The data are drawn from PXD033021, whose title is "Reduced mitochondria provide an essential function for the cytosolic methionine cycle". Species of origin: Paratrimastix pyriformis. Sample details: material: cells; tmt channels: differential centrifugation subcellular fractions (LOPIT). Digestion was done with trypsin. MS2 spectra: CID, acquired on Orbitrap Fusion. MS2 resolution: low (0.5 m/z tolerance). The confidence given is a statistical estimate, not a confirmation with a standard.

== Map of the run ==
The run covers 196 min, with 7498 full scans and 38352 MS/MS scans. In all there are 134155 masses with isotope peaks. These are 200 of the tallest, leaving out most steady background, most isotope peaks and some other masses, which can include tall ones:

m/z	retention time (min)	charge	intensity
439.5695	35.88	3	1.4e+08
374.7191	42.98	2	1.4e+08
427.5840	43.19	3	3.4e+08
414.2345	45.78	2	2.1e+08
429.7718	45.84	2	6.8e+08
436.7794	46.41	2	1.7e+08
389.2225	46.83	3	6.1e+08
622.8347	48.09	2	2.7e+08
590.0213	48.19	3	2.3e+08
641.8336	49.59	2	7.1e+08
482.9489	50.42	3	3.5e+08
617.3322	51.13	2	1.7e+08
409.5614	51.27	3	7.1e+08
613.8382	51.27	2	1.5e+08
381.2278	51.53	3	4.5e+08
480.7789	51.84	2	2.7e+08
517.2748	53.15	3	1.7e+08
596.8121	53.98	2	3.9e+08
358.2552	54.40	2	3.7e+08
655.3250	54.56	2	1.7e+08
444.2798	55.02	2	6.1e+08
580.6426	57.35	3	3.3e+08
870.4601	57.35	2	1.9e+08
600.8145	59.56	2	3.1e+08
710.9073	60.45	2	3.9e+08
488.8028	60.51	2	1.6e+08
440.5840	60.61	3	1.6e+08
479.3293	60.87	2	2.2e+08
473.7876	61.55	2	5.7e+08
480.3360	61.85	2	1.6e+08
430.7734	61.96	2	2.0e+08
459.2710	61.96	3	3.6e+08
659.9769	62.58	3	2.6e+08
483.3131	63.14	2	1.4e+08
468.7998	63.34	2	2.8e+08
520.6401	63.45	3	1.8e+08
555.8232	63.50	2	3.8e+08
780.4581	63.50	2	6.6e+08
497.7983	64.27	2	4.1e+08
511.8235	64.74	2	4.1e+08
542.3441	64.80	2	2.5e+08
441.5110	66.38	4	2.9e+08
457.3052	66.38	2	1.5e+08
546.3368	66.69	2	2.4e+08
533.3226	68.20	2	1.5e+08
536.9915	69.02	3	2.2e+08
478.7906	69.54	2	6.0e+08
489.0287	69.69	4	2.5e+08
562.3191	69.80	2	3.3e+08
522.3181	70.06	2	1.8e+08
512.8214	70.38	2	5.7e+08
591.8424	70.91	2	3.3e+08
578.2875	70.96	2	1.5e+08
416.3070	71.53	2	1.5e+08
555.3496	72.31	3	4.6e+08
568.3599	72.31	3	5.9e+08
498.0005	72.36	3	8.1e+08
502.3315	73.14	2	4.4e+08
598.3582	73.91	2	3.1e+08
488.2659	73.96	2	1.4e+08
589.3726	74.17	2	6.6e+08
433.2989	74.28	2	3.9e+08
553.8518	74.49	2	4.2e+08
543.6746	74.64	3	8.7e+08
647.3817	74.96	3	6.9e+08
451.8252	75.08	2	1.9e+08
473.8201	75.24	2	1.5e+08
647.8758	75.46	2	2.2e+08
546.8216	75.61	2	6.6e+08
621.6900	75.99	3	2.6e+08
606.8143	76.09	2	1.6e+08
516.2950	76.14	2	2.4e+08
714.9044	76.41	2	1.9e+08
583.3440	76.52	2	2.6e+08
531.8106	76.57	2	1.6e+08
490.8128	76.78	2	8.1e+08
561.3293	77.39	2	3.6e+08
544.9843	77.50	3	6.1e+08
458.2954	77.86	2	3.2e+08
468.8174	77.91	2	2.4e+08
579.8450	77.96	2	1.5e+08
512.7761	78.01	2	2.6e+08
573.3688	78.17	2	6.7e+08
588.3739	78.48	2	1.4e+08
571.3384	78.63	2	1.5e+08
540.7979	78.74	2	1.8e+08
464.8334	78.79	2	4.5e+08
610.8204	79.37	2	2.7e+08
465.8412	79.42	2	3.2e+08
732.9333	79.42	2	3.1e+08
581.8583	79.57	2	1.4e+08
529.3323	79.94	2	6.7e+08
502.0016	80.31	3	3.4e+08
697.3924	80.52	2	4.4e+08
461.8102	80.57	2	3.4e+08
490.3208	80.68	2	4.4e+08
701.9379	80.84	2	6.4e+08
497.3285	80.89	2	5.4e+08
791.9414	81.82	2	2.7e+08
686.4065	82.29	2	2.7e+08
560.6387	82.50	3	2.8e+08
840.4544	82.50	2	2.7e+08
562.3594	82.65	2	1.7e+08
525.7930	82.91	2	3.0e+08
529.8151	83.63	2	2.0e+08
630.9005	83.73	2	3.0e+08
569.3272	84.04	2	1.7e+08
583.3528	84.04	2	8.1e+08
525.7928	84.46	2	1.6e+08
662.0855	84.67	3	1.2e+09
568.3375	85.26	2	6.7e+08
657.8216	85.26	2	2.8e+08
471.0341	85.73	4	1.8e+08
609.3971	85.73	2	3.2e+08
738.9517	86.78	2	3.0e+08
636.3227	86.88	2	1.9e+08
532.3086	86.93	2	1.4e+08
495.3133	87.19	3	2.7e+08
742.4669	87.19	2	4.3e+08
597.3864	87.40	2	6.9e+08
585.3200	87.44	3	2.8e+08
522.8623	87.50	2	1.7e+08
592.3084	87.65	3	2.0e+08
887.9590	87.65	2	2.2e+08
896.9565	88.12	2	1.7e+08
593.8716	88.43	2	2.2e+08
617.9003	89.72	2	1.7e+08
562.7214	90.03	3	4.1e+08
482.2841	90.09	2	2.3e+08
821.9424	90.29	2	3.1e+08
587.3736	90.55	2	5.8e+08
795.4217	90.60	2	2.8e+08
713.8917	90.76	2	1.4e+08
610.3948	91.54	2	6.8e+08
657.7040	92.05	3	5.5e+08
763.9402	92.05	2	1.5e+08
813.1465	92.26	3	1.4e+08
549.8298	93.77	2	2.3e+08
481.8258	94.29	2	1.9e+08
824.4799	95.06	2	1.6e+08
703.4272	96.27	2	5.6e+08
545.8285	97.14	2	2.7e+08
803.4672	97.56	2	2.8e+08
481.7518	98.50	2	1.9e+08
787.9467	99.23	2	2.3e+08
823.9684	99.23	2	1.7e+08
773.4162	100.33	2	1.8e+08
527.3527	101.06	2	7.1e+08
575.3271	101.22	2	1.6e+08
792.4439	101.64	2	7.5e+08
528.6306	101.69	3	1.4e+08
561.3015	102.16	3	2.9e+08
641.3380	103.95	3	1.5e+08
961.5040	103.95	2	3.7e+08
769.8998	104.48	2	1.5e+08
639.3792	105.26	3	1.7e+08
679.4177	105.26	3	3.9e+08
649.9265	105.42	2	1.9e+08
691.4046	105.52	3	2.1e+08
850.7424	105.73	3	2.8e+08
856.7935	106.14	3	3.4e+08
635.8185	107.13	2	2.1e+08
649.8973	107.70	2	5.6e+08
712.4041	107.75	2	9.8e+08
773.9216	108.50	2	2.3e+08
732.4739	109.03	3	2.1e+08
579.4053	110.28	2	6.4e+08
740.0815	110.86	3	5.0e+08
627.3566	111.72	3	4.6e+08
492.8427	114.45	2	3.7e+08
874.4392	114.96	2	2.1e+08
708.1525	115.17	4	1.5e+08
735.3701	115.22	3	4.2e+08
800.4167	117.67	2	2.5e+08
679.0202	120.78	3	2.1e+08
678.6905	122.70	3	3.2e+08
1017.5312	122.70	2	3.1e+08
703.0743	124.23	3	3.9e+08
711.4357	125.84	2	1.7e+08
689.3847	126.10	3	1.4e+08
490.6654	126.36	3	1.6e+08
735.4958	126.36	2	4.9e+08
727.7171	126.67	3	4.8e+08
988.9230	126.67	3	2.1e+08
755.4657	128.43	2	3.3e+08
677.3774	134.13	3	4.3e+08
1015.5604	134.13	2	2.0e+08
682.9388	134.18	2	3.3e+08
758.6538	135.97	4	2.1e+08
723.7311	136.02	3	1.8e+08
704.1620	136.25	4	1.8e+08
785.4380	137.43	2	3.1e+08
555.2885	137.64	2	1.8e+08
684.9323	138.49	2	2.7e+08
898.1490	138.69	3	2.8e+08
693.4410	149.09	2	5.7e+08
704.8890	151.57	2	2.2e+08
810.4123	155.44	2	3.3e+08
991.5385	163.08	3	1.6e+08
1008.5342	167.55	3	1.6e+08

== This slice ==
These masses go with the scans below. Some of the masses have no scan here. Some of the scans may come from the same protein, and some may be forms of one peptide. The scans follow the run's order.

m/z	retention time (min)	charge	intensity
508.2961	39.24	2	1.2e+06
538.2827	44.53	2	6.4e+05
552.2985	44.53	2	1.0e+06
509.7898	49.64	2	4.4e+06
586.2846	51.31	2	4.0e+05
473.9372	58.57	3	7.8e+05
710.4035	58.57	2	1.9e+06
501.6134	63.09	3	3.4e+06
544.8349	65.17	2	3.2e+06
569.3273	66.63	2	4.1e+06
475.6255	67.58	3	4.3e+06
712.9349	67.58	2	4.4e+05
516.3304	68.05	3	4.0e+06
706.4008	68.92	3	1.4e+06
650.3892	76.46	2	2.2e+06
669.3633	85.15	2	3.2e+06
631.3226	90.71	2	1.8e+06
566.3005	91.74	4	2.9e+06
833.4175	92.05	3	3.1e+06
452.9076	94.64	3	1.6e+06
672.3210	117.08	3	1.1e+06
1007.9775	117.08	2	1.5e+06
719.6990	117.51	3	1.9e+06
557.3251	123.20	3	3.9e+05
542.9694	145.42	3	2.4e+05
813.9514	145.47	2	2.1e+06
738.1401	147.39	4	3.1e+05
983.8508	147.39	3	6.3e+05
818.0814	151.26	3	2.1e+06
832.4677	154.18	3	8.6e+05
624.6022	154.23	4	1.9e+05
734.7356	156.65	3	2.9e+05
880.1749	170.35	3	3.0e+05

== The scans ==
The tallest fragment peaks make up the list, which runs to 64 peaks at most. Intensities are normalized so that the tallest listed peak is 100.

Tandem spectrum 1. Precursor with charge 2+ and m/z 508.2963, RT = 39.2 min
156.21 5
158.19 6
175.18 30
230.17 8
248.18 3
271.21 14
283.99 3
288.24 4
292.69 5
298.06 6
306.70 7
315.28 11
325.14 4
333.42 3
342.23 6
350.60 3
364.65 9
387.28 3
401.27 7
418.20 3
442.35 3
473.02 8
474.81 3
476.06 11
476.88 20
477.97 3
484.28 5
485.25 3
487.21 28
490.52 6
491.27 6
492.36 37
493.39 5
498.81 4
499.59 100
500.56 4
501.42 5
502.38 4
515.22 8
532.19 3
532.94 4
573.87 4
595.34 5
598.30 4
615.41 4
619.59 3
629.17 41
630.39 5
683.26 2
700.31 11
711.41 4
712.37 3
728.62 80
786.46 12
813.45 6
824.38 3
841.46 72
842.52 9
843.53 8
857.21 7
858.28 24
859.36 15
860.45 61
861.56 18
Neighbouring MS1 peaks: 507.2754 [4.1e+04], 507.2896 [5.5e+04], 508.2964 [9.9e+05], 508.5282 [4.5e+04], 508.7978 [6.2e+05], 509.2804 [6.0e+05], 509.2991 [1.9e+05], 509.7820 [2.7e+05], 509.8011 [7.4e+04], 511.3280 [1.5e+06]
Assignment: (+229.16)-GNNNVLR
Match confidence: 99%
Other candidates: n/a
Marked peaks:
- precursor-H2O 2+, 499.59
- b5, 728.62
- b6, 841.46
- b4, 629.17
- y1, 175.18
- a3, 487.21
- y2-NH3, 271.21
- a5, 700.31
- b6 iso1, 842.52
- b3, 515.22
- b2, 401.27
- y1-NH3, 158.19
- y4-NH3, 484.28
- y4, 501.42
- y2, 288.24
- y5, 615.41
- y5-NH3, 598.30
- y3, 387.28
- b6-NH3, 824.38

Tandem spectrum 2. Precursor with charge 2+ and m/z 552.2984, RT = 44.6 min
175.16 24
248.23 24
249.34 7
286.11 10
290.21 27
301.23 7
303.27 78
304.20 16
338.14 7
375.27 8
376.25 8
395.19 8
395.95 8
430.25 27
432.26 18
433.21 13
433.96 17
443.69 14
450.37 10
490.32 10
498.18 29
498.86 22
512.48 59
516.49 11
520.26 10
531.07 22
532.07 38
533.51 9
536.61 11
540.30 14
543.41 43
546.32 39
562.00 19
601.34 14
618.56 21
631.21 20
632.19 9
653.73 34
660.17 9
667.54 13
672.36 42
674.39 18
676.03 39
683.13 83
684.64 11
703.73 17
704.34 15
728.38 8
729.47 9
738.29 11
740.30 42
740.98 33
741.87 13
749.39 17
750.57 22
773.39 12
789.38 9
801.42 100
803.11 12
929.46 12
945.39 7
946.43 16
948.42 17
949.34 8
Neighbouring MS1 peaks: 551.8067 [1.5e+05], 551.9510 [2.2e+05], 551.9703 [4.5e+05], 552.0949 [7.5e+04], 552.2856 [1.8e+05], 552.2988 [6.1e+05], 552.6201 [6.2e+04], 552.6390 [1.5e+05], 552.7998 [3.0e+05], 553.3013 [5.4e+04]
Assignment: (+229.16)-AELEEQR
Match confidence: 95%
Other candidates: n/a
Marked peaks:
- b5, 801.42
- y2, 303.27
- b4, 672.36
- b2, 430.25
- y1, 175.16
- y5, 674.39
- y3, 432.26
- b6, 929.46
- b1, 301.23
- y5 2+, 338.14

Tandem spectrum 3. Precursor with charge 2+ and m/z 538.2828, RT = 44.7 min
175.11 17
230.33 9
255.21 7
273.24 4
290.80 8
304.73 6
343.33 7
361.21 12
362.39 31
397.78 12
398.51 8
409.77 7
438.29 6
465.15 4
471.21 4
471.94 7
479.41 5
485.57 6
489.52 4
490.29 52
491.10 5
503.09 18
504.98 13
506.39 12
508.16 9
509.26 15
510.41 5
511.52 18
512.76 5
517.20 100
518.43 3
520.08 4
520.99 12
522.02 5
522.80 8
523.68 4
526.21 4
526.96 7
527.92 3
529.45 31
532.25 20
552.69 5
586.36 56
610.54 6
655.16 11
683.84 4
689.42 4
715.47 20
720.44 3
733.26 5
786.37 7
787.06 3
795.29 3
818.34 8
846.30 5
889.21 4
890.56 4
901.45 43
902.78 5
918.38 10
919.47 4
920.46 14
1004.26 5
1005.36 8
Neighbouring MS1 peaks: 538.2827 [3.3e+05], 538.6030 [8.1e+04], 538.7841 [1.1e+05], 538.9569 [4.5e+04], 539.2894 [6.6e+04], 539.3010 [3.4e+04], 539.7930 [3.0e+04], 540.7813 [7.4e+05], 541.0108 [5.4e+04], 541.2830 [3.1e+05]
Assignment: (+229.16)-LQDEADR
Match confidence: 99%
Other candidates: n/a
Marked peaks:
- b3, 586.36
- y4, 490.29
- b6, 901.45
- precursor-H2O 2+, 529.45
- b4, 715.47
- y1, 175.11
- y3, 361.21
- b1, 343.33
- b5, 786.37
- y6, 733.26
- y4 iso1, 491.10
- b2, 471.21

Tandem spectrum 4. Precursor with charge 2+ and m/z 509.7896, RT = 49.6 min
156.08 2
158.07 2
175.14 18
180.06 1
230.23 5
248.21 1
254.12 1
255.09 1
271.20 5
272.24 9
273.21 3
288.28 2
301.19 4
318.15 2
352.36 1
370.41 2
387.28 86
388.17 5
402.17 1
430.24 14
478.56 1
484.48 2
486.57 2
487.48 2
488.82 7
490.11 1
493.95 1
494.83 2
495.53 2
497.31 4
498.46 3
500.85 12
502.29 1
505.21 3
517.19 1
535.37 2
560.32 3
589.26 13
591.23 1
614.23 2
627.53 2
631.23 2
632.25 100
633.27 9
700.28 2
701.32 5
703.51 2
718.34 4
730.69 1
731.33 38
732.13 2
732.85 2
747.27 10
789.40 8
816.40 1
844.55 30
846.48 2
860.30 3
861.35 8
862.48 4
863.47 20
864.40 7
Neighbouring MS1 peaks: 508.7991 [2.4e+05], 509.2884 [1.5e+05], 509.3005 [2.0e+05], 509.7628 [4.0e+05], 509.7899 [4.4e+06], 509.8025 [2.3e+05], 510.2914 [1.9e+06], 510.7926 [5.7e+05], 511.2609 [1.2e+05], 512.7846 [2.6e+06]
Assignment: (+229.16)-AESDVIR
Match confidence: 99%
Other candidates: n/a
Marked peaks:
- b4, 632.25
- y3, 387.28
- b5, 731.33
- b6, 844.55
- y1, 175.14
- b2, 430.24
- y5, 589.26
- precursor-H2O 2+, 500.85
- b4 iso1, 633.27
- y3 iso1, 388.17
- y2-NH3, 271.20
- y6-NH3, 701.32
- y6, 718.34
- b1, 301.19
- y1-NH3, 158.07
- y2, 288.28
- y6-H2O, 700.28
- b5 iso1, 732.13

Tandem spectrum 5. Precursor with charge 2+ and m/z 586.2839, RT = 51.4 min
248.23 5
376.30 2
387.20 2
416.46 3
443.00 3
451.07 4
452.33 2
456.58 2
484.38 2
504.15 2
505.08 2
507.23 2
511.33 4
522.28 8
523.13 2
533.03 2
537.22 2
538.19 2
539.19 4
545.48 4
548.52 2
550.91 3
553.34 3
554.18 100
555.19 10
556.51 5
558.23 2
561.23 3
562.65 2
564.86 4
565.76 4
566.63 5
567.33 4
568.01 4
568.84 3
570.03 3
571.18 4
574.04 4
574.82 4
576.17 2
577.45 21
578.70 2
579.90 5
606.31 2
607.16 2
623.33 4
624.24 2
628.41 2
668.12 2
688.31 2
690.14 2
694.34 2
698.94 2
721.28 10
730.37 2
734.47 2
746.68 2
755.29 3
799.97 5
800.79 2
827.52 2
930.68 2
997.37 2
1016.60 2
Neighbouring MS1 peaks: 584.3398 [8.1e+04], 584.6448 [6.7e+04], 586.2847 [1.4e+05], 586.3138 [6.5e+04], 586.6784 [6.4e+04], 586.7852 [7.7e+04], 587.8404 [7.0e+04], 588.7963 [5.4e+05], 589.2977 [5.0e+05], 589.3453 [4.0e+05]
Assignment: (+229.16)-ASFADM(+15.99)ER
Match confidence: 85%
Other candidates: another sequence or form, 15%
Marked peaks:
- precursor-H2O 2+, 577.45
- b5, 721.28
- y3, 451.07
- b7, 997.37

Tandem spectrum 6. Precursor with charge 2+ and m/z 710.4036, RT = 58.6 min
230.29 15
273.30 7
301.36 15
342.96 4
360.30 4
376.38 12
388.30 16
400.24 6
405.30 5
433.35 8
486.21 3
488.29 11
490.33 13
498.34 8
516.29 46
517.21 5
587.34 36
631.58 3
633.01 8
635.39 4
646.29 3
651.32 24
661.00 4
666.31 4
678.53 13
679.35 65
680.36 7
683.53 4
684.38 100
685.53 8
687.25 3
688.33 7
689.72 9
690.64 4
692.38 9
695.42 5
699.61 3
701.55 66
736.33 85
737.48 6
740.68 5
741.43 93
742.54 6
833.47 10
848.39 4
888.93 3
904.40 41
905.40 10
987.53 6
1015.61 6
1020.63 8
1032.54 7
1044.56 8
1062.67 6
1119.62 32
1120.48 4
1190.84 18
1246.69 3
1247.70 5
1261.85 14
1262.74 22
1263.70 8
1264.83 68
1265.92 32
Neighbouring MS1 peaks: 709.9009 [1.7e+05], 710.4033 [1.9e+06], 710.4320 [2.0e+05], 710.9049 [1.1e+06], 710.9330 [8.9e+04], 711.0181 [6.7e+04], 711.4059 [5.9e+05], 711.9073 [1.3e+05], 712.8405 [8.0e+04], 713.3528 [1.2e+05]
Assignment: (+229.16)-ASQYGPPGGK(+229.16)
Match confidence: 99%
Other candidates: n/a
Marked peaks:
- y5, 684.38
- y6, 741.43
- b5, 736.33
- precursor-H2O 2+, 701.55
- b4, 679.35
- b3, 516.29
- y7, 904.40
- y4, 587.34
- y9, 1119.62
- a4, 651.32
- b2, 388.30
- b1, 301.36
- y3, 490.33
- y1, 376.38
- a3, 488.29
- b6, 833.47
- y7 iso1, 905.40
- b9, 1044.56
- b3-H2O, 498.34
- y5 iso1, 685.53
- y2, 433.35
- y8, 1032.54
- a1, 273.30
- b4 iso1, 680.36
- y6 iso1, 742.54
- b5 iso1, 737.48
- b8, 987.53
- y8-NH3, 1015.61
- b3 iso1, 517.21
- y9 iso1, 1120.48
- a2, 360.30

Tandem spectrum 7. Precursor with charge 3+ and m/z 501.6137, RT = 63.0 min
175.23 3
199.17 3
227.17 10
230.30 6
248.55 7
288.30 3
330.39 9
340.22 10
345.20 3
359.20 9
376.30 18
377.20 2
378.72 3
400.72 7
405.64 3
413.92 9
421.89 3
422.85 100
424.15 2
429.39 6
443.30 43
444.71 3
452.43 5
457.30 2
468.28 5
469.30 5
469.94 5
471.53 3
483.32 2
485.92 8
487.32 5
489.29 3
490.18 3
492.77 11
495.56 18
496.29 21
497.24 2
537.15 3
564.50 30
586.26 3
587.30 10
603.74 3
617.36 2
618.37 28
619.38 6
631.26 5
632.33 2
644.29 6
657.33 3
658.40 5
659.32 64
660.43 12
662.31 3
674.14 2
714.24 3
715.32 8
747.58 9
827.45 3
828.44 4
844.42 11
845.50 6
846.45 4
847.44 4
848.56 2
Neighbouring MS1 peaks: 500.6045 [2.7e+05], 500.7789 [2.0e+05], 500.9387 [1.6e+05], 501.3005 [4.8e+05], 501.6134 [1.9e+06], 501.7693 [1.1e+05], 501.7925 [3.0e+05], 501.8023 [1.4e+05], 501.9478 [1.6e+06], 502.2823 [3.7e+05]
Assignment: (+229.16)-EHYPELEK(+229.16)
Match confidence: 99%
Other candidates: n/a
Marked peaks:
- y5 2+, 422.85
- b3, 659.32
- b5 2+, 443.30
- b7 2+, 564.50
- y3, 618.37
- b2, 496.29
- y1, 376.30
- b3 iso1, 660.43
- y5, 844.42
- y5-H2O 2+, 413.92
- y4, 747.58
- b3 2+, 330.39
- b1, 359.20
- y3 iso1, 619.38
- y5 iso1, 845.50
- a2, 468.28
- y2-H2O, 487.32
- b4 2+, 378.72
- y1 iso1, 377.20
- b2 iso1, 497.24

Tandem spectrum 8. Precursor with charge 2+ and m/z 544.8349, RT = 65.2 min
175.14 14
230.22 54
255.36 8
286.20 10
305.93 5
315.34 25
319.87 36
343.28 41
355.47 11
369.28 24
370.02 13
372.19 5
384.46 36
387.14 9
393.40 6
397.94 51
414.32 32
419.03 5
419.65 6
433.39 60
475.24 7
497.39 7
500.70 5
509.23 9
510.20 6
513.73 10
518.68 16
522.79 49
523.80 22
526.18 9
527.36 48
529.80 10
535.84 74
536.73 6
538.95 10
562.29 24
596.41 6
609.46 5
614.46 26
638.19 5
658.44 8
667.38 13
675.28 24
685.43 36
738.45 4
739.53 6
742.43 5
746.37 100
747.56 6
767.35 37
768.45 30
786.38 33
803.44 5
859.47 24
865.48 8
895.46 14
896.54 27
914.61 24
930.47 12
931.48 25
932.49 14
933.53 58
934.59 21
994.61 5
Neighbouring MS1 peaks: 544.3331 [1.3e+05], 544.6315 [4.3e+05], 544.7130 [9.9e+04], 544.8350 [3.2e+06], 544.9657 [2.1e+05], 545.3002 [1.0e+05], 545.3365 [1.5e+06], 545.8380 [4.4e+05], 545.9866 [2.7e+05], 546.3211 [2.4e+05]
Assignment: (+229.16)-IALSATQR
Match confidence: 99%
Other candidates: n/a
Marked peaks:
- y7, 746.37
- precursor-H2O 2+, 535.84
- b3, 527.36
- b1, 343.28
- b5, 685.43
- b6, 786.38
- b2, 414.32
- b7-H2O, 896.54
- b4, 614.46
- a1, 315.34
- y6, 675.28
- y5, 562.29
- b7, 914.61
- y1, 175.14
- b5-H2O, 667.38
- y2-NH3, 286.20
- y3-NH3, 387.14
- y6-NH3, 658.44
- y4, 475.24
- b4-H2O, 596.41
- y7 iso1, 747.56

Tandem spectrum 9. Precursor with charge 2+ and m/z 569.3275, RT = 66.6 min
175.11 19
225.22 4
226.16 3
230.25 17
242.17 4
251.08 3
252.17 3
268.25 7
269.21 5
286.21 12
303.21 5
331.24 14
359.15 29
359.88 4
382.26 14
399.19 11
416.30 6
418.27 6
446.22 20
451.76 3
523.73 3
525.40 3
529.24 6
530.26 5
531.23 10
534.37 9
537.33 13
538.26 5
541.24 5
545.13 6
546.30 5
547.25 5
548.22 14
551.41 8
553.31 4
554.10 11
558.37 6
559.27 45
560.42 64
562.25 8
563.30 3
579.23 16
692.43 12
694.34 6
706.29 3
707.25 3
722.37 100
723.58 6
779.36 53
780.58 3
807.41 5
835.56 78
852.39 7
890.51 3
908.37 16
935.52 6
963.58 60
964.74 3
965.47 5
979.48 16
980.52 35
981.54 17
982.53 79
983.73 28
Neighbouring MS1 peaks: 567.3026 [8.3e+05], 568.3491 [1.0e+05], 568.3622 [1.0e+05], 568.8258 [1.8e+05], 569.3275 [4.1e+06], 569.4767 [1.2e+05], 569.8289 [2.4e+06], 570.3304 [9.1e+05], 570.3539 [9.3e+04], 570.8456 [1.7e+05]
Assignment: (+229.16)-ESIYLQR
Match confidence: 99%
Other candidates: n/a
Marked peaks:
- b4, 722.37
- b5, 835.56
- precursor-H2O 2+, 560.42
- b6, 963.58
- y6, 779.36
- b3, 559.27
- b1, 359.15
- b2, 446.22
- y1, 175.11
- y4, 579.23
- a1, 331.24
- y2-NH3, 286.21
- y5, 692.43
- y3-NH3, 399.19
- a3, 531.23
- y4-NH3, 562.25
- a4, 694.34
- a2, 418.27
- a6, 935.52
- y3, 416.30
- b3-H2O, 541.24
- y2, 303.21
- b6 iso1, 964.74
- y4-NH3 iso1, 563.30

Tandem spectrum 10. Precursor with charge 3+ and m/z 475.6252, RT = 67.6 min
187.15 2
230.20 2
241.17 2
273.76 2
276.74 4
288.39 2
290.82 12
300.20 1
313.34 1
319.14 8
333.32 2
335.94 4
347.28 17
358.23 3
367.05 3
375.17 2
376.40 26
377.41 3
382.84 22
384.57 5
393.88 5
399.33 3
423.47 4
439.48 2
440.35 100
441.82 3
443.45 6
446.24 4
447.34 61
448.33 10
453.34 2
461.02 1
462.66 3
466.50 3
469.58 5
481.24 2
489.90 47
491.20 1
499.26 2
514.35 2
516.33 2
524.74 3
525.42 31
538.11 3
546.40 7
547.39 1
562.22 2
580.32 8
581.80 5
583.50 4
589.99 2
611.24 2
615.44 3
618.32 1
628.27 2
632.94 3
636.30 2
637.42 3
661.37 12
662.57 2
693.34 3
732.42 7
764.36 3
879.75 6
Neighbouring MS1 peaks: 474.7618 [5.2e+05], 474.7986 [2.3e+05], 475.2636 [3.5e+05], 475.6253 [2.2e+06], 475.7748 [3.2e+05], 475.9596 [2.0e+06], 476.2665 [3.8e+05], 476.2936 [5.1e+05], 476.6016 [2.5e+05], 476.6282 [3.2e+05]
Assignment: (+229.16)-HNVLADVAK(+229.16)
Match confidence: 99%
Other candidates: n/a
Marked peaks:
- b6 2+, 440.35
- y2, 447.34
- b7 2+, 489.90
- b8 2+, 525.42
- y1, 376.40
- b5 2+, 382.84
- b4 2+, 347.28
- b3 2+, 290.82
- y4, 661.37
- y2 iso1, 448.33
- b3, 580.32
- y3, 546.40
- y5, 732.42
- y6 2+, 423.47
- y1 iso1, 377.41
- b4, 693.34
- y4 iso1, 662.57
- y3 iso1, 547.39

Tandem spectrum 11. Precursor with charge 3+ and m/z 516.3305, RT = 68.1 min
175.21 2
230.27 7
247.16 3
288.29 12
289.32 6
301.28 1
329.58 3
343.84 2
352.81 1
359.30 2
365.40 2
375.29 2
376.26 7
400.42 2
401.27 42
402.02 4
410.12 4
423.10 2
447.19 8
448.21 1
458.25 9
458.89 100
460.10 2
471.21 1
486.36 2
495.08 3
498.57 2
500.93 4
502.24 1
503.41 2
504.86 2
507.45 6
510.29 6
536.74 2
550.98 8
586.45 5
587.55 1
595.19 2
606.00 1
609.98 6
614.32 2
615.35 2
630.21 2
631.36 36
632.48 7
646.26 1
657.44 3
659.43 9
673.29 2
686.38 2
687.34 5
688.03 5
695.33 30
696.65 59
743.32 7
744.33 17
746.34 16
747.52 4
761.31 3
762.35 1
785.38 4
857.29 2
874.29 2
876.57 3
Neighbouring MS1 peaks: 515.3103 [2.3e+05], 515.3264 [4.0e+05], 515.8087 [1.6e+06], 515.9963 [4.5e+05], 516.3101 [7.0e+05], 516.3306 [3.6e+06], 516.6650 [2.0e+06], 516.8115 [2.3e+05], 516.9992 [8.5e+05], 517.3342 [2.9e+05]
Assignment: (+229.16)-VK(+229.16)DDLAAK(+229.16)
Match confidence: 98%
Other candidates: n/a
Marked peaks:
- b4 2+, 458.89
- b3 2+, 401.27
- y4, 631.36
- y5, 746.34
- y2, 447.19
- b6 2+, 550.98
- y4 iso1, 632.48
- y1, 376.26
- y7 2+, 609.98
- b7 2+, 586.45
- y5 iso1, 747.52
- b2 2+, 343.84
- y2 iso1, 448.21

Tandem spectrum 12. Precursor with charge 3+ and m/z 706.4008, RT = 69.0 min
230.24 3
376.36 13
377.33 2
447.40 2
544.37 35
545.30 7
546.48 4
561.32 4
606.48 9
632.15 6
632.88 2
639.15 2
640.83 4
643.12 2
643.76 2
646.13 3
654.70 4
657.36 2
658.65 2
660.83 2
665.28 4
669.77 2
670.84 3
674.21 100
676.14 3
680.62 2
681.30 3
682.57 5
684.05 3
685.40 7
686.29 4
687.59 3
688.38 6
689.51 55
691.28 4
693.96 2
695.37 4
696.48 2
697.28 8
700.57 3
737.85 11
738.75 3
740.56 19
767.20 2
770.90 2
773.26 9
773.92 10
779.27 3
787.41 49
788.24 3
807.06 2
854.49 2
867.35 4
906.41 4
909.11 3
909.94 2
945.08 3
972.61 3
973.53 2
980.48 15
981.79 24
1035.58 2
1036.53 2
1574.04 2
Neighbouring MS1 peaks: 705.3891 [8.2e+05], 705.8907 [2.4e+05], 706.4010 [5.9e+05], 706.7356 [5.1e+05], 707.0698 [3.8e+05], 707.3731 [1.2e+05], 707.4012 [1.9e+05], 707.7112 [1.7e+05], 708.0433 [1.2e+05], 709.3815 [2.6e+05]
Assignment: (+229.16)-AMEESEK(+229.16)NPVPAK(+229.16)
Match confidence: 99%
Other candidates: n/a
Marked peaks:
- b8 2+, 689.51
- b10 2+, 787.41
- y3, 544.37
- y5, 740.56
- y1, 376.36
- b9 2+, 737.85
- y7 2+ or y12 3+, 606.48
- y3 iso1, 545.30
- b3, 561.32
- b6, 906.41
- y12 2+, 909.11
- y6, 854.49
- y2, 447.40
- y1 iso1, 377.33

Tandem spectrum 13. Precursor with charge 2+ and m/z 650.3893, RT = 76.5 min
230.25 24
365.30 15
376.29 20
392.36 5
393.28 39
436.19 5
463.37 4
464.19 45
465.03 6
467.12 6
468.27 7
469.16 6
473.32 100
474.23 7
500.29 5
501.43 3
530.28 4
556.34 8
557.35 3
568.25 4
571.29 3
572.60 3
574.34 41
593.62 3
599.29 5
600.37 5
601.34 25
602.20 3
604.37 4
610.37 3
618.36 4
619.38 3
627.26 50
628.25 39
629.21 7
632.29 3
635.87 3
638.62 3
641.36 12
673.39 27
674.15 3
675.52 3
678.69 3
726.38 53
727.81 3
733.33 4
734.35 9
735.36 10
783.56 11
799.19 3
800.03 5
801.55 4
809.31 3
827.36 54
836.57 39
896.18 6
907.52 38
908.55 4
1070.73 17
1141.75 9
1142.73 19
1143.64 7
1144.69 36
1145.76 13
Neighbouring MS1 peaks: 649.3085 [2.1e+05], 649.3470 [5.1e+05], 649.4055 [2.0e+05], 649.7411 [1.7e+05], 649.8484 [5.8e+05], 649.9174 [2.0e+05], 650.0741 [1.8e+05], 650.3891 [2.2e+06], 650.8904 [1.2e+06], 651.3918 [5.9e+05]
Assignment: (+229.16)-YAYVTPK(+229.16)
Match confidence: 99%
Other candidates: n/a
Marked peaks:
- y2, 473.32
- b5, 827.36
- b4, 726.38
- b3, 627.26
- b2, 464.19
- y3, 574.34
- b1, 393.28
- y5, 836.57
- y6, 907.52
- y4, 673.39
- y1, 376.29
- a1, 365.30
- precursor-H2O 2+, 641.36
- y3-H2O, 556.34
- y2 iso1, 474.23
- b2 iso1, 465.03
- a2, 436.19
- a3, 599.29
- y6 iso1, 908.55

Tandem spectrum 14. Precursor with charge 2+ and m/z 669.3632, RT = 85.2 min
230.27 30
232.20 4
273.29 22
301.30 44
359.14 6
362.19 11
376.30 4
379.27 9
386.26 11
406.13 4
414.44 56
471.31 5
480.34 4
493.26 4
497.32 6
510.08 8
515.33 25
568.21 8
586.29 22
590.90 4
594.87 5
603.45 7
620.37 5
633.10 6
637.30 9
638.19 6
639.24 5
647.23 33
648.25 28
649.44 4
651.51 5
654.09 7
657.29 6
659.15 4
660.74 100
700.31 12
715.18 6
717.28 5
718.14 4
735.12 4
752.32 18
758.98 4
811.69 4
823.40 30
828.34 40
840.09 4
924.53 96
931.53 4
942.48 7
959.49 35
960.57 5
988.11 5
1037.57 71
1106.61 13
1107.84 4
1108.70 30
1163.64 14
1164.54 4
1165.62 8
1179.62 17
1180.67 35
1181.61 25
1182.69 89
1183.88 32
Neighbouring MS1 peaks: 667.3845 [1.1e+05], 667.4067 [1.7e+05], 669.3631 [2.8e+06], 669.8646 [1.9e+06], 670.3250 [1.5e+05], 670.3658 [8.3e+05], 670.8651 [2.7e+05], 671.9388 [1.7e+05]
Assignment: (+229.16)-AITANQMFGR
Match confidence: 99%
Other candidates: n/a
Marked peaks:
- precursor-H2O 2+, 660.74
- y8, 924.53
- y9, 1037.57
- b2, 414.44
- b1, 301.30
- b7, 959.49
- y7, 823.40
- b3, 515.33
- b4, 586.29
- a1, 273.29
- y6, 752.32
- b9, 1163.64
- b8, 1106.61
- b5, 700.31
- a2, 386.26
- y3-NH3, 362.19
- y3, 379.27
- b7-NH3, 942.48
- b3-H2O, 497.32
- y5-H2O, 620.37
- b7 iso1, 960.57
- y4-NH3, 493.26
- b9 iso1, 1164.54
- a7, 931.53
- y2, 232.20

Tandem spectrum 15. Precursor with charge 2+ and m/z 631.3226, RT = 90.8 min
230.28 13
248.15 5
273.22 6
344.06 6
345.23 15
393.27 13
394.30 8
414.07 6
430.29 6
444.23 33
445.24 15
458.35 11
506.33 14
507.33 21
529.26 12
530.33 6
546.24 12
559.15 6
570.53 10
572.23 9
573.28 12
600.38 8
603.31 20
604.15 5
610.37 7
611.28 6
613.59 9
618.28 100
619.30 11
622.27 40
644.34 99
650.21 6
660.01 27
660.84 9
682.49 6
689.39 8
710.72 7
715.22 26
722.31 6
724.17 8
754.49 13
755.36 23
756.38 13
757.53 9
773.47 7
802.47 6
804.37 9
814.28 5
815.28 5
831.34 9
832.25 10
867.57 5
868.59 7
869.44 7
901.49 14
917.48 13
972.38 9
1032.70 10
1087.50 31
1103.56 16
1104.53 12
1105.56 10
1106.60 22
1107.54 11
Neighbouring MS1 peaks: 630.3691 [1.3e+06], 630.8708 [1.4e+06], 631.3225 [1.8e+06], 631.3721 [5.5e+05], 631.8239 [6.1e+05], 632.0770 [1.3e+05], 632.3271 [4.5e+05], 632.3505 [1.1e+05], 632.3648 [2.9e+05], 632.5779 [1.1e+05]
Assignment: (+229.16)-DIADAWADR
Match confidence: 99%
Other candidates: n/a
Marked peaks:
- y5, 618.28
- b4, 644.34
- precursor-H2O 2+, 622.27
- b8, 1087.50
- b1, 345.23
- b6, 901.49
- y8, 917.48
- b3, 529.26
- b2, 458.35
- y5 iso1, 619.30
- y7, 804.37
- b7, 972.38
- a2, 430.29
- y3-NH3, 344.06
- y2-NH3, 273.22

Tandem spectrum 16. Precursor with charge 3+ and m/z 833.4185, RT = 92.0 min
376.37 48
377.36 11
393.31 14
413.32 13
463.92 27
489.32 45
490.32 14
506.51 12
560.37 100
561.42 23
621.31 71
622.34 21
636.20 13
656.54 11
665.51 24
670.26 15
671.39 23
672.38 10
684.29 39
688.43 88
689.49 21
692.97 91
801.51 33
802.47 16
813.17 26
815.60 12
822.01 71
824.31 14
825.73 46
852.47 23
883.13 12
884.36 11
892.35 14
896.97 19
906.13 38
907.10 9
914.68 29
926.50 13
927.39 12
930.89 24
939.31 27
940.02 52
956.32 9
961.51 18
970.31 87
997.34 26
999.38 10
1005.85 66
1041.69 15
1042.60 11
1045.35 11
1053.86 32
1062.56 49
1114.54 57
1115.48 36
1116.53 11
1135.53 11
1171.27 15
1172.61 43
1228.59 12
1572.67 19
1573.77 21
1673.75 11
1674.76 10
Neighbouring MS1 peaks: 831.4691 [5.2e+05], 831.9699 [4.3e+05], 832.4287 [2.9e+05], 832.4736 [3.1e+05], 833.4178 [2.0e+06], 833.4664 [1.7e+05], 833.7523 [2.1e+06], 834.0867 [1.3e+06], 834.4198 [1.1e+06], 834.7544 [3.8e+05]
Assignment: (+229.16)-YIDAC(+57.02)FDNTQDTHQALK(+229.16)
Match confidence: 99%
Other candidates: n/a
Marked peaks:
- y3, 560.37
- y10 2+, 692.97
- y4, 688.43
- b14 2+, 970.31
- b3, 621.31
- b15 2+, 1005.85
- b7, 1114.54
- y1, 376.37
- y2, 489.32
- b13 2+, 906.13
- b7 iso1, 1115.48
- y16 2+, 1053.86
- y14 2+, 939.31
- y6 2+, 463.92
- b9 2+, 665.51
- b5, 852.47
- y3 iso1, 561.42
- y4-NH3, 671.39
- b11 iso1, 1573.77
- b3 iso1, 622.34
- y4 iso1, 689.49
- b11, 1572.67
- b13-H2O 2+, 896.97
- y7, 1041.69
- y12 2+ or a5, 824.31
- y2 iso1, 490.32
- b1, 393.31
- y6, 926.50
- y5 2+, 413.32
- y9 2+, 636.20
- b8, 1228.59
- y7 iso1, 1042.60
- y1 iso1, 377.36
- b12, 1673.75
- b6, 999.38
- b12 iso1, 1674.76
- y4-NH3 iso1, 672.38

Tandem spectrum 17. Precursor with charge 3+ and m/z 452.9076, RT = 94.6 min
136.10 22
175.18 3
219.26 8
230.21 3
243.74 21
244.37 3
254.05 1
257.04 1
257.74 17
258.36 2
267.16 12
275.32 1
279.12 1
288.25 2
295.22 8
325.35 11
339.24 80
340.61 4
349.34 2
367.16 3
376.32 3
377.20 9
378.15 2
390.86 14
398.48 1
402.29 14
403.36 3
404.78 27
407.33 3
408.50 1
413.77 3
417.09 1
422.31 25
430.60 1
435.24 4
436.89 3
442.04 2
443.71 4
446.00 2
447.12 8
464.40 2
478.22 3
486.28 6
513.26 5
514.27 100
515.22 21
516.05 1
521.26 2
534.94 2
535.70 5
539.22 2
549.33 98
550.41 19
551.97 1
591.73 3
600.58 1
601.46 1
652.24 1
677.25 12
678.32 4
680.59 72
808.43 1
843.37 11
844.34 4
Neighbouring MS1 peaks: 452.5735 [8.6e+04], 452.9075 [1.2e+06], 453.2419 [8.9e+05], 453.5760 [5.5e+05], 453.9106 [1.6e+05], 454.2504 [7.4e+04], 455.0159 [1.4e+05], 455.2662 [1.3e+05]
Assignment: (+229.16)-FHYMFNLR
Match confidence: 99%
Other candidates: n/a
Marked peaks:
- b2, 514.27
- y4, 549.33
- b3 2+, 339.24
- b4 2+, 404.78
- y6 2+, 422.31
- imm. Y, 136.10
- b2 iso1, 515.22
- y4 iso1, 550.41
- b2 2+, 257.74
- y3, 402.29
- b3, 677.25
- y6, 843.37
- b1, 377.20
- precursor-H2O 3+, 447.12
- a2, 486.28
- y5 2+, 340.61
- y6 iso1, 844.34
- b3 iso1, 678.32
- y3 iso1, 403.36
- b5 2+, 478.22
- b7 2+, 591.73
- y1, 175.18
- b1 iso1, 378.15

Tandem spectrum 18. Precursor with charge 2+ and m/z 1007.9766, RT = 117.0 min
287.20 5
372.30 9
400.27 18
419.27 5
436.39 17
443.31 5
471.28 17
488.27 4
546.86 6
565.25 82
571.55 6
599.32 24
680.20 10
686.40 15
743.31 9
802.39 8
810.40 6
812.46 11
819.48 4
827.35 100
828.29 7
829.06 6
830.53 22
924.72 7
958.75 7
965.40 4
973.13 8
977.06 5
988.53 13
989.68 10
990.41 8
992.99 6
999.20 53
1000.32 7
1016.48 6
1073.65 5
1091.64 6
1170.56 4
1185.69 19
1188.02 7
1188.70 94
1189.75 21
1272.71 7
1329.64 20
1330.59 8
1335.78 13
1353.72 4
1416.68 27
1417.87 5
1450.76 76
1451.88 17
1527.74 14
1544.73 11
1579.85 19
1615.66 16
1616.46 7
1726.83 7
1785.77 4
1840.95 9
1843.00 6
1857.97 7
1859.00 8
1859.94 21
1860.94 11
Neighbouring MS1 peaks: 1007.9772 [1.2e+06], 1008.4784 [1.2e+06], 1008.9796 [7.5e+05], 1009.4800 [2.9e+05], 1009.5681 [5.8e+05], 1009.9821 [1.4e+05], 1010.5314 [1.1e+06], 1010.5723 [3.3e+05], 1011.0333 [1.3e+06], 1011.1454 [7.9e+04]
Assignment: (+229.16)-GLAQSGSWGDFDEFNR
Match confidence: 99%
Other candidates: n/a
Marked peaks:
- y6, 827.35
- b10, 1188.70
- y4, 565.25
- b12, 1450.76
- precursor-H2O 2+, 999.20
- y12, 1416.68
- b4, 599.32
- b7, 830.53
- b10 iso1, 1189.75
- y11, 1329.64
- y9, 1185.69
- b13, 1579.85
- b2, 400.27
- y3, 436.39
- b3, 471.28
- b12 iso1, 1451.88
- y14, 1615.66
- b5, 686.40
- y13-NH3, 1527.74
- b11, 1335.78
- a8, 988.53
- b7-H2O, 812.46
- y13, 1544.73
- y5, 680.20
- b6, 743.31
- b15, 1840.95
- a2, 372.30
- a7, 802.39
- y11 iso1, 1330.59
- y14 iso1, 1616.46
- y10, 1272.71
- y6 iso1, 828.29
- b14, 1726.83
- b8, 1016.48
- a4, 571.55
- y6-NH3, 810.40
- b1, 287.20
- y3-NH3, 419.27
- y12 iso1, 1417.87
- a3, 443.31
- b9, 1073.65
- b10-H2O, 1170.56

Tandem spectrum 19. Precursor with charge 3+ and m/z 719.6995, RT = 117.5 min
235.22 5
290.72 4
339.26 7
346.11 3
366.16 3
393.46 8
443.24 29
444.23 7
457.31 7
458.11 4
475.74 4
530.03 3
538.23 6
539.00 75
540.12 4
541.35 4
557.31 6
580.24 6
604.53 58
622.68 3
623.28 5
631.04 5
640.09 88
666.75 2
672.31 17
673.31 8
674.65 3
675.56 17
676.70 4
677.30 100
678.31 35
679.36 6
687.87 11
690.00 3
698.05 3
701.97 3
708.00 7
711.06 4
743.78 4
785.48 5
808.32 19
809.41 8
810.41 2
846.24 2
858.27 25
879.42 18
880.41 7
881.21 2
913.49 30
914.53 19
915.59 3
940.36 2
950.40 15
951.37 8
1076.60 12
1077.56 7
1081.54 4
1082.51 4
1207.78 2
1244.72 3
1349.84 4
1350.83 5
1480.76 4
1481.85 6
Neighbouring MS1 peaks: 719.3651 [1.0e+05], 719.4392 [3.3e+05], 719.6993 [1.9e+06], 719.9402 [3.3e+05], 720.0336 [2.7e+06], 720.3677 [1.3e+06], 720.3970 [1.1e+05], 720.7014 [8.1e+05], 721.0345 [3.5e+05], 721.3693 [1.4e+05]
Assignment: (+229.16)-DLVDLQYMAAMPHPGGGR
Match confidence: 99%
Other candidates: n/a
Marked peaks:
- y7, 677.30
- b9 2+, 640.09
- b7 2+, 539.00
- b8 2+ or y17 3+, 604.53
- y7 iso1, 678.31
- b6, 913.49
- y5, 443.24
- b13 2+, 858.27
- b6 iso1, 914.53
- y8, 808.32
- y9, 879.42
- b4, 672.31
- b10 2+, 675.56
- y10, 950.40
- b7, 1076.60
- b4 iso1, 673.31
- y10 iso1, 951.37
- y8 iso1, 809.41
- y7 2+, 339.26
- y5 iso1, 444.23
- y9 iso1, 880.41
- b7 iso1, 1077.56
- y6, 580.24
- b3, 557.31
- b5, 785.48
- y11, 1081.54
- y10 2+, 475.74
- b11, 1480.76
- y6 2+, 290.72
- y4, 346.11
- y12 2+, 622.68

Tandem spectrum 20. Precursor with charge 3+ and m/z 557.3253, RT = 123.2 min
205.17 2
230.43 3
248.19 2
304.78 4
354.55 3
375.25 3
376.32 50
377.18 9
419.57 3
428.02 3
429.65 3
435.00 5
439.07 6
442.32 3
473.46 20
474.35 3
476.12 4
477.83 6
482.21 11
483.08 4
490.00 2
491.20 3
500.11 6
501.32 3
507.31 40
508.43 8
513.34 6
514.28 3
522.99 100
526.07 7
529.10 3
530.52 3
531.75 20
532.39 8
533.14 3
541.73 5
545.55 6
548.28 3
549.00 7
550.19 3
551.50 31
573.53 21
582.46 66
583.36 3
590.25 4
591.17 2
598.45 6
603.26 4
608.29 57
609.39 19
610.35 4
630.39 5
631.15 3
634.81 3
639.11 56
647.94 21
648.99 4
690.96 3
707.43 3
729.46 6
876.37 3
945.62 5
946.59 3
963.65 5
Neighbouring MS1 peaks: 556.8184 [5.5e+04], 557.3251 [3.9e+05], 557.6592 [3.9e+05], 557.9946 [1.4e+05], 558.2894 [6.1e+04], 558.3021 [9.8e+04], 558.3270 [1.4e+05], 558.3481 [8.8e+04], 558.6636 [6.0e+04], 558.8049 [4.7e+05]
Assignment: (+229.16)-TAVIDFSVTMK(+229.16)
Match confidence: 99%
Other candidates: n/a
Marked peaks:
- b8-H2O 2+, 522.99
- b9 2+, 582.46
- y3, 608.29
- b10-H2O 2+, 639.11
- y1, 376.32
- y2, 507.31
- precursor-H2O 3+, 551.50
- b10 2+, 647.94
- b9-H2O 2+, 573.53
- b7-H2O 2+ or a3, 473.46
- b8 2+, 531.75
- y3 iso1, 609.39
- b7 2+, 482.21
- y1 iso1, 377.18
- y2 iso1, 508.43
- b5, 729.46
- b7, 963.65
- y4, 707.43
- b6, 876.37

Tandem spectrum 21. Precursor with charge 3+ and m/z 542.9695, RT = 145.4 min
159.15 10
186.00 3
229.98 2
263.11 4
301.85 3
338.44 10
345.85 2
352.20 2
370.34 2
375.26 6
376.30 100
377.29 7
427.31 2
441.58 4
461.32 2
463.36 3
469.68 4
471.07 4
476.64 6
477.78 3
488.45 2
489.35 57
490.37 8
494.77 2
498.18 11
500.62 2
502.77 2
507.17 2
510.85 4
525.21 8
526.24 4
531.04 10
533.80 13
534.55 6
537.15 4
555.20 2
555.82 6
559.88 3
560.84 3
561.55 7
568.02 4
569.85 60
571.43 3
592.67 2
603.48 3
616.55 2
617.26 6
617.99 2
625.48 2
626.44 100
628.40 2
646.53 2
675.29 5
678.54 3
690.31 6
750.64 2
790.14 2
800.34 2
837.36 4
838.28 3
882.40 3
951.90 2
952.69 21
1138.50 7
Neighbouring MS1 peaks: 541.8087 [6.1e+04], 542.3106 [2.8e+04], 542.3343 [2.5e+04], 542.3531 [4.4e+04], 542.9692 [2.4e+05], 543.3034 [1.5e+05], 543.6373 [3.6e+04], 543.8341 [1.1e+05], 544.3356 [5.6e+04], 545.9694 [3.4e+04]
Assignment: (+229.16)-SPFEFDWLK(+229.16)
Match confidence: 99%
Other candidates: n/a
Marked peaks:
- b8 2+, 626.44
- y1, 376.30
- b7 2+, 569.85
- y2, 489.35
- y6 2+, 533.80
- y3 2+, 338.44
- imm. W, 159.15
- y2 iso1, 490.37
- y1 iso1, 377.29
- b7, 1138.50
- b8-H2O 2+, 617.26
- b4, 690.31
- b5, 837.36
- b4 2+, 345.85

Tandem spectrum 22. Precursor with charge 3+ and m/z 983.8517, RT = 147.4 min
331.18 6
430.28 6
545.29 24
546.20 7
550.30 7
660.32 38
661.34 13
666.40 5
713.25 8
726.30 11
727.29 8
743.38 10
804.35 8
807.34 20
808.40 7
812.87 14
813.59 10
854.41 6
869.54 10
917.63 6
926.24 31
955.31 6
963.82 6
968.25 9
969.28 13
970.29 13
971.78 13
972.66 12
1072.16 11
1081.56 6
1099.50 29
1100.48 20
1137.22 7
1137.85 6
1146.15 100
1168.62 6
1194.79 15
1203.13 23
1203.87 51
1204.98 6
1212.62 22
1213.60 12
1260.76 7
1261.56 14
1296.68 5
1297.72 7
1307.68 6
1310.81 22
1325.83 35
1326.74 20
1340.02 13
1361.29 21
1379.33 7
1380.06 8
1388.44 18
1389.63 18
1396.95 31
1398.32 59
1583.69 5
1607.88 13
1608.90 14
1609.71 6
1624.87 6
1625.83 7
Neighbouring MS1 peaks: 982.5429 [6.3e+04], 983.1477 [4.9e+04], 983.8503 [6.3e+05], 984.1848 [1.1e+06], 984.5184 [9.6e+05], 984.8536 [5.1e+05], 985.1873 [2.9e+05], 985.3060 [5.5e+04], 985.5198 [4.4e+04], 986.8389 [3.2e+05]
Assignment: (+229.16)-TVDDFYEILPTLQSLNQPSMRPR
Match confidence: 99%
Other candidates: n/a
Marked peaks:
- b4, 660.32
- b9, 1325.83
- y16 2+, 926.24
- b7, 1099.50
- b3, 545.29
- y20 2+, 1203.13
- b8, 1212.62
- b7 iso1, 1100.48
- b5, 807.34
- b9 iso1, 1326.74
- b22 2+, 1388.44
- b20 2+, 1261.56
- y14 2+, 812.87
- b21 2+, 1340.02
- b4 iso1, 661.34
- b8 iso1, 1213.60
- y6-NH3, 726.30
- y18 2+, 1072.16
- y6, 743.38
- y15 2+, 869.54
- y14-NH3 2+ or y14-H2O 2+, 804.35
- b22-H2O 2+, 1379.33
- y21 2+, 1260.76
- a9, 1297.72
- b5 iso1, 808.40
- y14 iso1, 1625.83
- b3 iso1, 546.20
- b2, 430.28
- b1, 331.18
- y7-NH3, 854.41
- b9-H2O, 1307.68
- y10-NH3, 1168.62
- y14, 1624.87
- y11-NH3, 1296.68

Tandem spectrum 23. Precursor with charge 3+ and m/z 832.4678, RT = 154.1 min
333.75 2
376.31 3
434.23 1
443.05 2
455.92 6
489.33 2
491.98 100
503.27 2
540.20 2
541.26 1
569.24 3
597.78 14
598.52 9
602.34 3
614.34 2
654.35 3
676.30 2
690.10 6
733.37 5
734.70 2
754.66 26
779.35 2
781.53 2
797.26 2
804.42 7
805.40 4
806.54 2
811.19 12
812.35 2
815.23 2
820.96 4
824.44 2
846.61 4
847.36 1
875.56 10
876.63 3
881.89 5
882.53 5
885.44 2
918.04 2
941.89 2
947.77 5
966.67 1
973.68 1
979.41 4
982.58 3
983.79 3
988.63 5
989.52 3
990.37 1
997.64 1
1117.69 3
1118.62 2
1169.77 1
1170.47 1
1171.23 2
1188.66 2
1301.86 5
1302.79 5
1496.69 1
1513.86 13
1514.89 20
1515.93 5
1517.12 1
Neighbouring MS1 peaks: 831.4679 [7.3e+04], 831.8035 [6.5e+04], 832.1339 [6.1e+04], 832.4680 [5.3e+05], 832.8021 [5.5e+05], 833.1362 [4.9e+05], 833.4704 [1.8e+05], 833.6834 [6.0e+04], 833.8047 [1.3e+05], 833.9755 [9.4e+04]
Assignment: (+229.16)-LSRPLADPDLAEIAAMVNTLR
Match confidence: 99%
Other candidates: n/a
Marked peaks:
- b7 2+, 491.98
- b12 2+, 754.66
- b9 2+, 597.78
- y14, 1513.86
- b13 2+, 811.19
- y8, 875.56
- y7, 804.42
- b11 2+, 690.10
- y12, 1301.86
- y9, 988.63
- y12 iso1, 1302.79
- b16 2+, 947.77
- y6, 733.37
- b15 2+, 881.89
- b14 2+, 846.61
- y7 iso1, 805.40
- y5, 602.34
- b7, 982.58
- y8 iso1, 876.63
- y9 iso1, 989.52
- b10 2+, 654.35
- y10, 1117.69
- y11, 1188.66
- y10 iso1, 1118.62

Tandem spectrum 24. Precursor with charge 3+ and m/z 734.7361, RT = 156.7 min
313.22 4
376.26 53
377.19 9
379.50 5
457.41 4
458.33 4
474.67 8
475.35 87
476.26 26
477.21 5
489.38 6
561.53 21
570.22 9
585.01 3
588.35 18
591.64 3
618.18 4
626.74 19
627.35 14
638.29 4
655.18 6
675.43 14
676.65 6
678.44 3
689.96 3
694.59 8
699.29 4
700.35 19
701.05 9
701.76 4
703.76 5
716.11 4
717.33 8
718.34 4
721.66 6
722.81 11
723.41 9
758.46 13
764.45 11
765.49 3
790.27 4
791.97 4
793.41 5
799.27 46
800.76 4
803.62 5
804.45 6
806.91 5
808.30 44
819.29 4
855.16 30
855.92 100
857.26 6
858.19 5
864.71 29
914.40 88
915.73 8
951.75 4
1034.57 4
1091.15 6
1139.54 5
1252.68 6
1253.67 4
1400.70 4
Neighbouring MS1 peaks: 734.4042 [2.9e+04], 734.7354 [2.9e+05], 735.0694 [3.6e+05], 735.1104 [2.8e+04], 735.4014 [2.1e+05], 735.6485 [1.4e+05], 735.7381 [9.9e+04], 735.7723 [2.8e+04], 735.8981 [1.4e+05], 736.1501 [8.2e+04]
Assignment: (+229.16)-LEDC(+57.02)YASALFQSLVK(+229.16)
Match confidence: 99%
Other candidates: n/a
Marked peaks:
- b14 2+, 914.40
- y2, 475.35
- y1, 376.26
- b12-H2O 2+ or y12-H2O 2+, 799.27
- y12 2+ or b12 2+, 808.30
- b13 2+, 864.71
- y2 iso1, 476.26
- b8-H2O 2+, 561.53
- b9 2+, 626.74
- b10 2+, 700.35
- y3, 588.35
- y4, 675.43
- b11 2+, 764.45
- y1 iso1, 377.19
- b8 2+, 570.22
- b9, 1252.68
- y5, 803.62
- b8, 1139.54
- b9 iso1, 1253.67
- y2-H2O, 457.41

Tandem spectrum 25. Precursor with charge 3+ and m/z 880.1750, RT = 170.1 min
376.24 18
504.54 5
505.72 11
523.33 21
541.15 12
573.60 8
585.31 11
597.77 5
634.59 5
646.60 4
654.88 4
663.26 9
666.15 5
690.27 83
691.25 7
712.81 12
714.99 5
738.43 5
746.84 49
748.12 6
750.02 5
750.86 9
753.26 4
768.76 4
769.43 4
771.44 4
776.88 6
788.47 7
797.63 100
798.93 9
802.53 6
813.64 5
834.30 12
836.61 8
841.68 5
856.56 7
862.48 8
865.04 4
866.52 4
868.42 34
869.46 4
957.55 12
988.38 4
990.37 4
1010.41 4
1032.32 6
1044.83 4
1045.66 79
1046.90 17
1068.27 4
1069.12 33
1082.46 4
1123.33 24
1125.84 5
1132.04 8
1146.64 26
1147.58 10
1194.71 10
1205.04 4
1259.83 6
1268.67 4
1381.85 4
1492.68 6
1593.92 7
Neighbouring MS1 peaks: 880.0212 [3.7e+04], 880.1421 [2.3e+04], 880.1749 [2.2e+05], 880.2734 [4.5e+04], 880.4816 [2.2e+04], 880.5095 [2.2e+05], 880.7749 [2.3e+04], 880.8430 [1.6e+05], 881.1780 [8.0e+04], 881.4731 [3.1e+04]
Assignment: (+229.16)-PALEEAVAALNAITPGDISTVK(+229.16)
Match confidence: 90%
Other candidates: n/a
Marked peaks:
- b14 2+, 797.63
- b12 2+, 690.27
- y8, 1045.66
- b13 2+, 746.84
- y9, 1146.64
- b21-H2O 2+, 1123.33
- y8 2+, 523.33
- y1, 376.24
- b8 2+, 505.72
- y9 iso1, 1147.58
- b10, 1194.71
- y4, 663.26
- b21 2+, 1132.04
- b14, 1593.92
- b14-H2O 2+, 788.47
- y10, 1259.83
- y11 2+, 666.15
- b11 2+, 654.88
- b8, 1010.41
- b5, 769.43

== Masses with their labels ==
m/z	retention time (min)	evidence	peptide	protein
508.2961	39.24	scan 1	(+229.16)-GNNNVLR	Dynein heavy chain 8 (A0ABQ8ULL9)
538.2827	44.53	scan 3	(+229.16)-LQDEADR	Dynein heavy chain 8 (A0ABQ8ULL9)
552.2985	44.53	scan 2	(+229.16)-AELEEQR	Dynein heavy chain 8 (A0ABQ8ULL9)
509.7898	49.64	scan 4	(+229.16)-AESDVIR	Dynein heavy chain 8 (A0ABQ8ULL9)
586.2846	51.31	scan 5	(+229.16)-ASFADM(+15.99)ER	Dynein heavy chain 8 (A0ABQ8ULL9)
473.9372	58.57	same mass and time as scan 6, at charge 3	(+229.16)-ASQYGPPGGK(+229.16)	Dynein heavy chain 8 (A0ABQ8ULL9)
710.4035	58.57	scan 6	(+229.16)-ASQYGPPGGK(+229.16)	Dynein heavy chain 8 (A0ABQ8ULL9)
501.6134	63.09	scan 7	(+229.16)-EHYPELEK(+229.16)	Dynein heavy chain 8 (A0ABQ8ULL9)
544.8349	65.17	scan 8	(+229.16)-IALSATQR	Dynein heavy chain 8 (A0ABQ8ULL9)
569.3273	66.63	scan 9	(+229.16)-ESIYLQR	Dynein heavy chain 8 (A0ABQ8ULL9)
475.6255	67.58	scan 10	(+229.16)-HNVLADVAK(+229.16)	Dynein heavy chain 8 (A0ABQ8ULL9)
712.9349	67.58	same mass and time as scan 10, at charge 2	(+229.16)-HNVLADVAK(+229.16)	Dynein heavy chain 8 (A0ABQ8ULL9)
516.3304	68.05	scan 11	(+229.16)-VK(+229.16)DDLAAK(+229.16)	Dynein heavy chain 8 (A0ABQ8ULL9)
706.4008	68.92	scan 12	(+229.16)-AMEESEK(+229.16)NPVPAK(+229.16)	Dynein heavy chain 8 (A0ABQ8ULL9)
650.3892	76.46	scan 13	(+229.16)-YAYVTPK(+229.16)	Dynein heavy chain 8 (A0ABQ8ULL9)
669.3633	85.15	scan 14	(+229.16)-AITANQMFGR	Dynein heavy chain 8 (A0ABQ8ULL9)
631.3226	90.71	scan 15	(+229.16)-DIADAWADR	Dynein heavy chain 8 (A0ABQ8ULL9)
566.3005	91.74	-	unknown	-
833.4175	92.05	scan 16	(+229.16)-YIDAC(+57.02)FDNTQDTHQALK(+229.16)	Dynein heavy chain 8 (A0ABQ8ULL9)
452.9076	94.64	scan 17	(+229.16)-FHYMFNLR	Dynein heavy chain 8 (A0ABQ8ULL9)
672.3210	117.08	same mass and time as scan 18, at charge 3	(+229.16)-GLAQSGSWGDFDEFNR	Dynein heavy chain 8 (A0ABQ8ULL9)
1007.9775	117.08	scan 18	(+229.16)-GLAQSGSWGDFDEFNR	Dynein heavy chain 8 (A0ABQ8ULL9)
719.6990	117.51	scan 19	(+229.16)-DLVDLQYMAAMPHPGGGR	Dynein heavy chain 8 (A0ABQ8ULL9)
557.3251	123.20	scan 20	(+229.16)-TAVIDFSVTMK(+229.16)	Dynein heavy chain 8 (A0ABQ8ULL9)
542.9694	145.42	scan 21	(+229.16)-SPFEFDWLK(+229.16)	Dynein heavy chain 8 (A0ABQ8ULL9)
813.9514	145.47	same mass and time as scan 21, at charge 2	(+229.16)-SPFEFDWLK(+229.16)	Dynein heavy chain 8 (A0ABQ8ULL9)
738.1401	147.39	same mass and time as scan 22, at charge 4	(+229.16)-TVDDFYEILPTLQSLNQPSMRPR	Dynein heavy chain 8 (A0ABQ8ULL9)
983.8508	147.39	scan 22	(+229.16)-TVDDFYEILPTLQSLNQPSMRPR	Dynein heavy chain 8 (A0ABQ8ULL9)
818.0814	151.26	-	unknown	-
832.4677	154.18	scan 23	(+229.16)-LSRPLADPDLAEIAAMVNTLR	Dynein heavy chain 8 (A0ABQ8ULL9)
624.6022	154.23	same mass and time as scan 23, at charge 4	(+229.16)-LSRPLADPDLAEIAAMVNTLR	Dynein heavy chain 8 (A0ABQ8ULL9)
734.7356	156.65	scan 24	(+229.16)-LEDC(+57.02)YASALFQSLVK(+229.16)	Dynein heavy chain 8 (A0ABQ8ULL9)
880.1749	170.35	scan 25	(+229.16)-PALEEAVAALNAITPGDISTVK(+229.16)	Dynein heavy chain 8 (A0ABQ8ULL9)

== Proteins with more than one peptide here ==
- Scans 1, 2, 3, 4, 5, 6, 7, 8, 9, 10, 11, 12, 13, 14, 15, 16, 17, 18, 19, 20, 21, 22, 23, 24 and 25: 25 peptides of Dynein heavy chain 8 (PAPYR_5947, A0ABQ8ULL9). These scans cover residues 51-67, 221-227, 385-399, 461-468, 654-674, 820-827, 919-941, 1027-1035, 1338-1344, 1386-1394, 1497-1512, 1693-1700, 1771-1780, 2206-2215, 2261-2278, 2353-2360, 2372-2378, 2734-2740, 2826-2833, 2853-2874, 3042-3048, 3330-3340, 3356-3371 and 3473-3485 of its 4255 residues.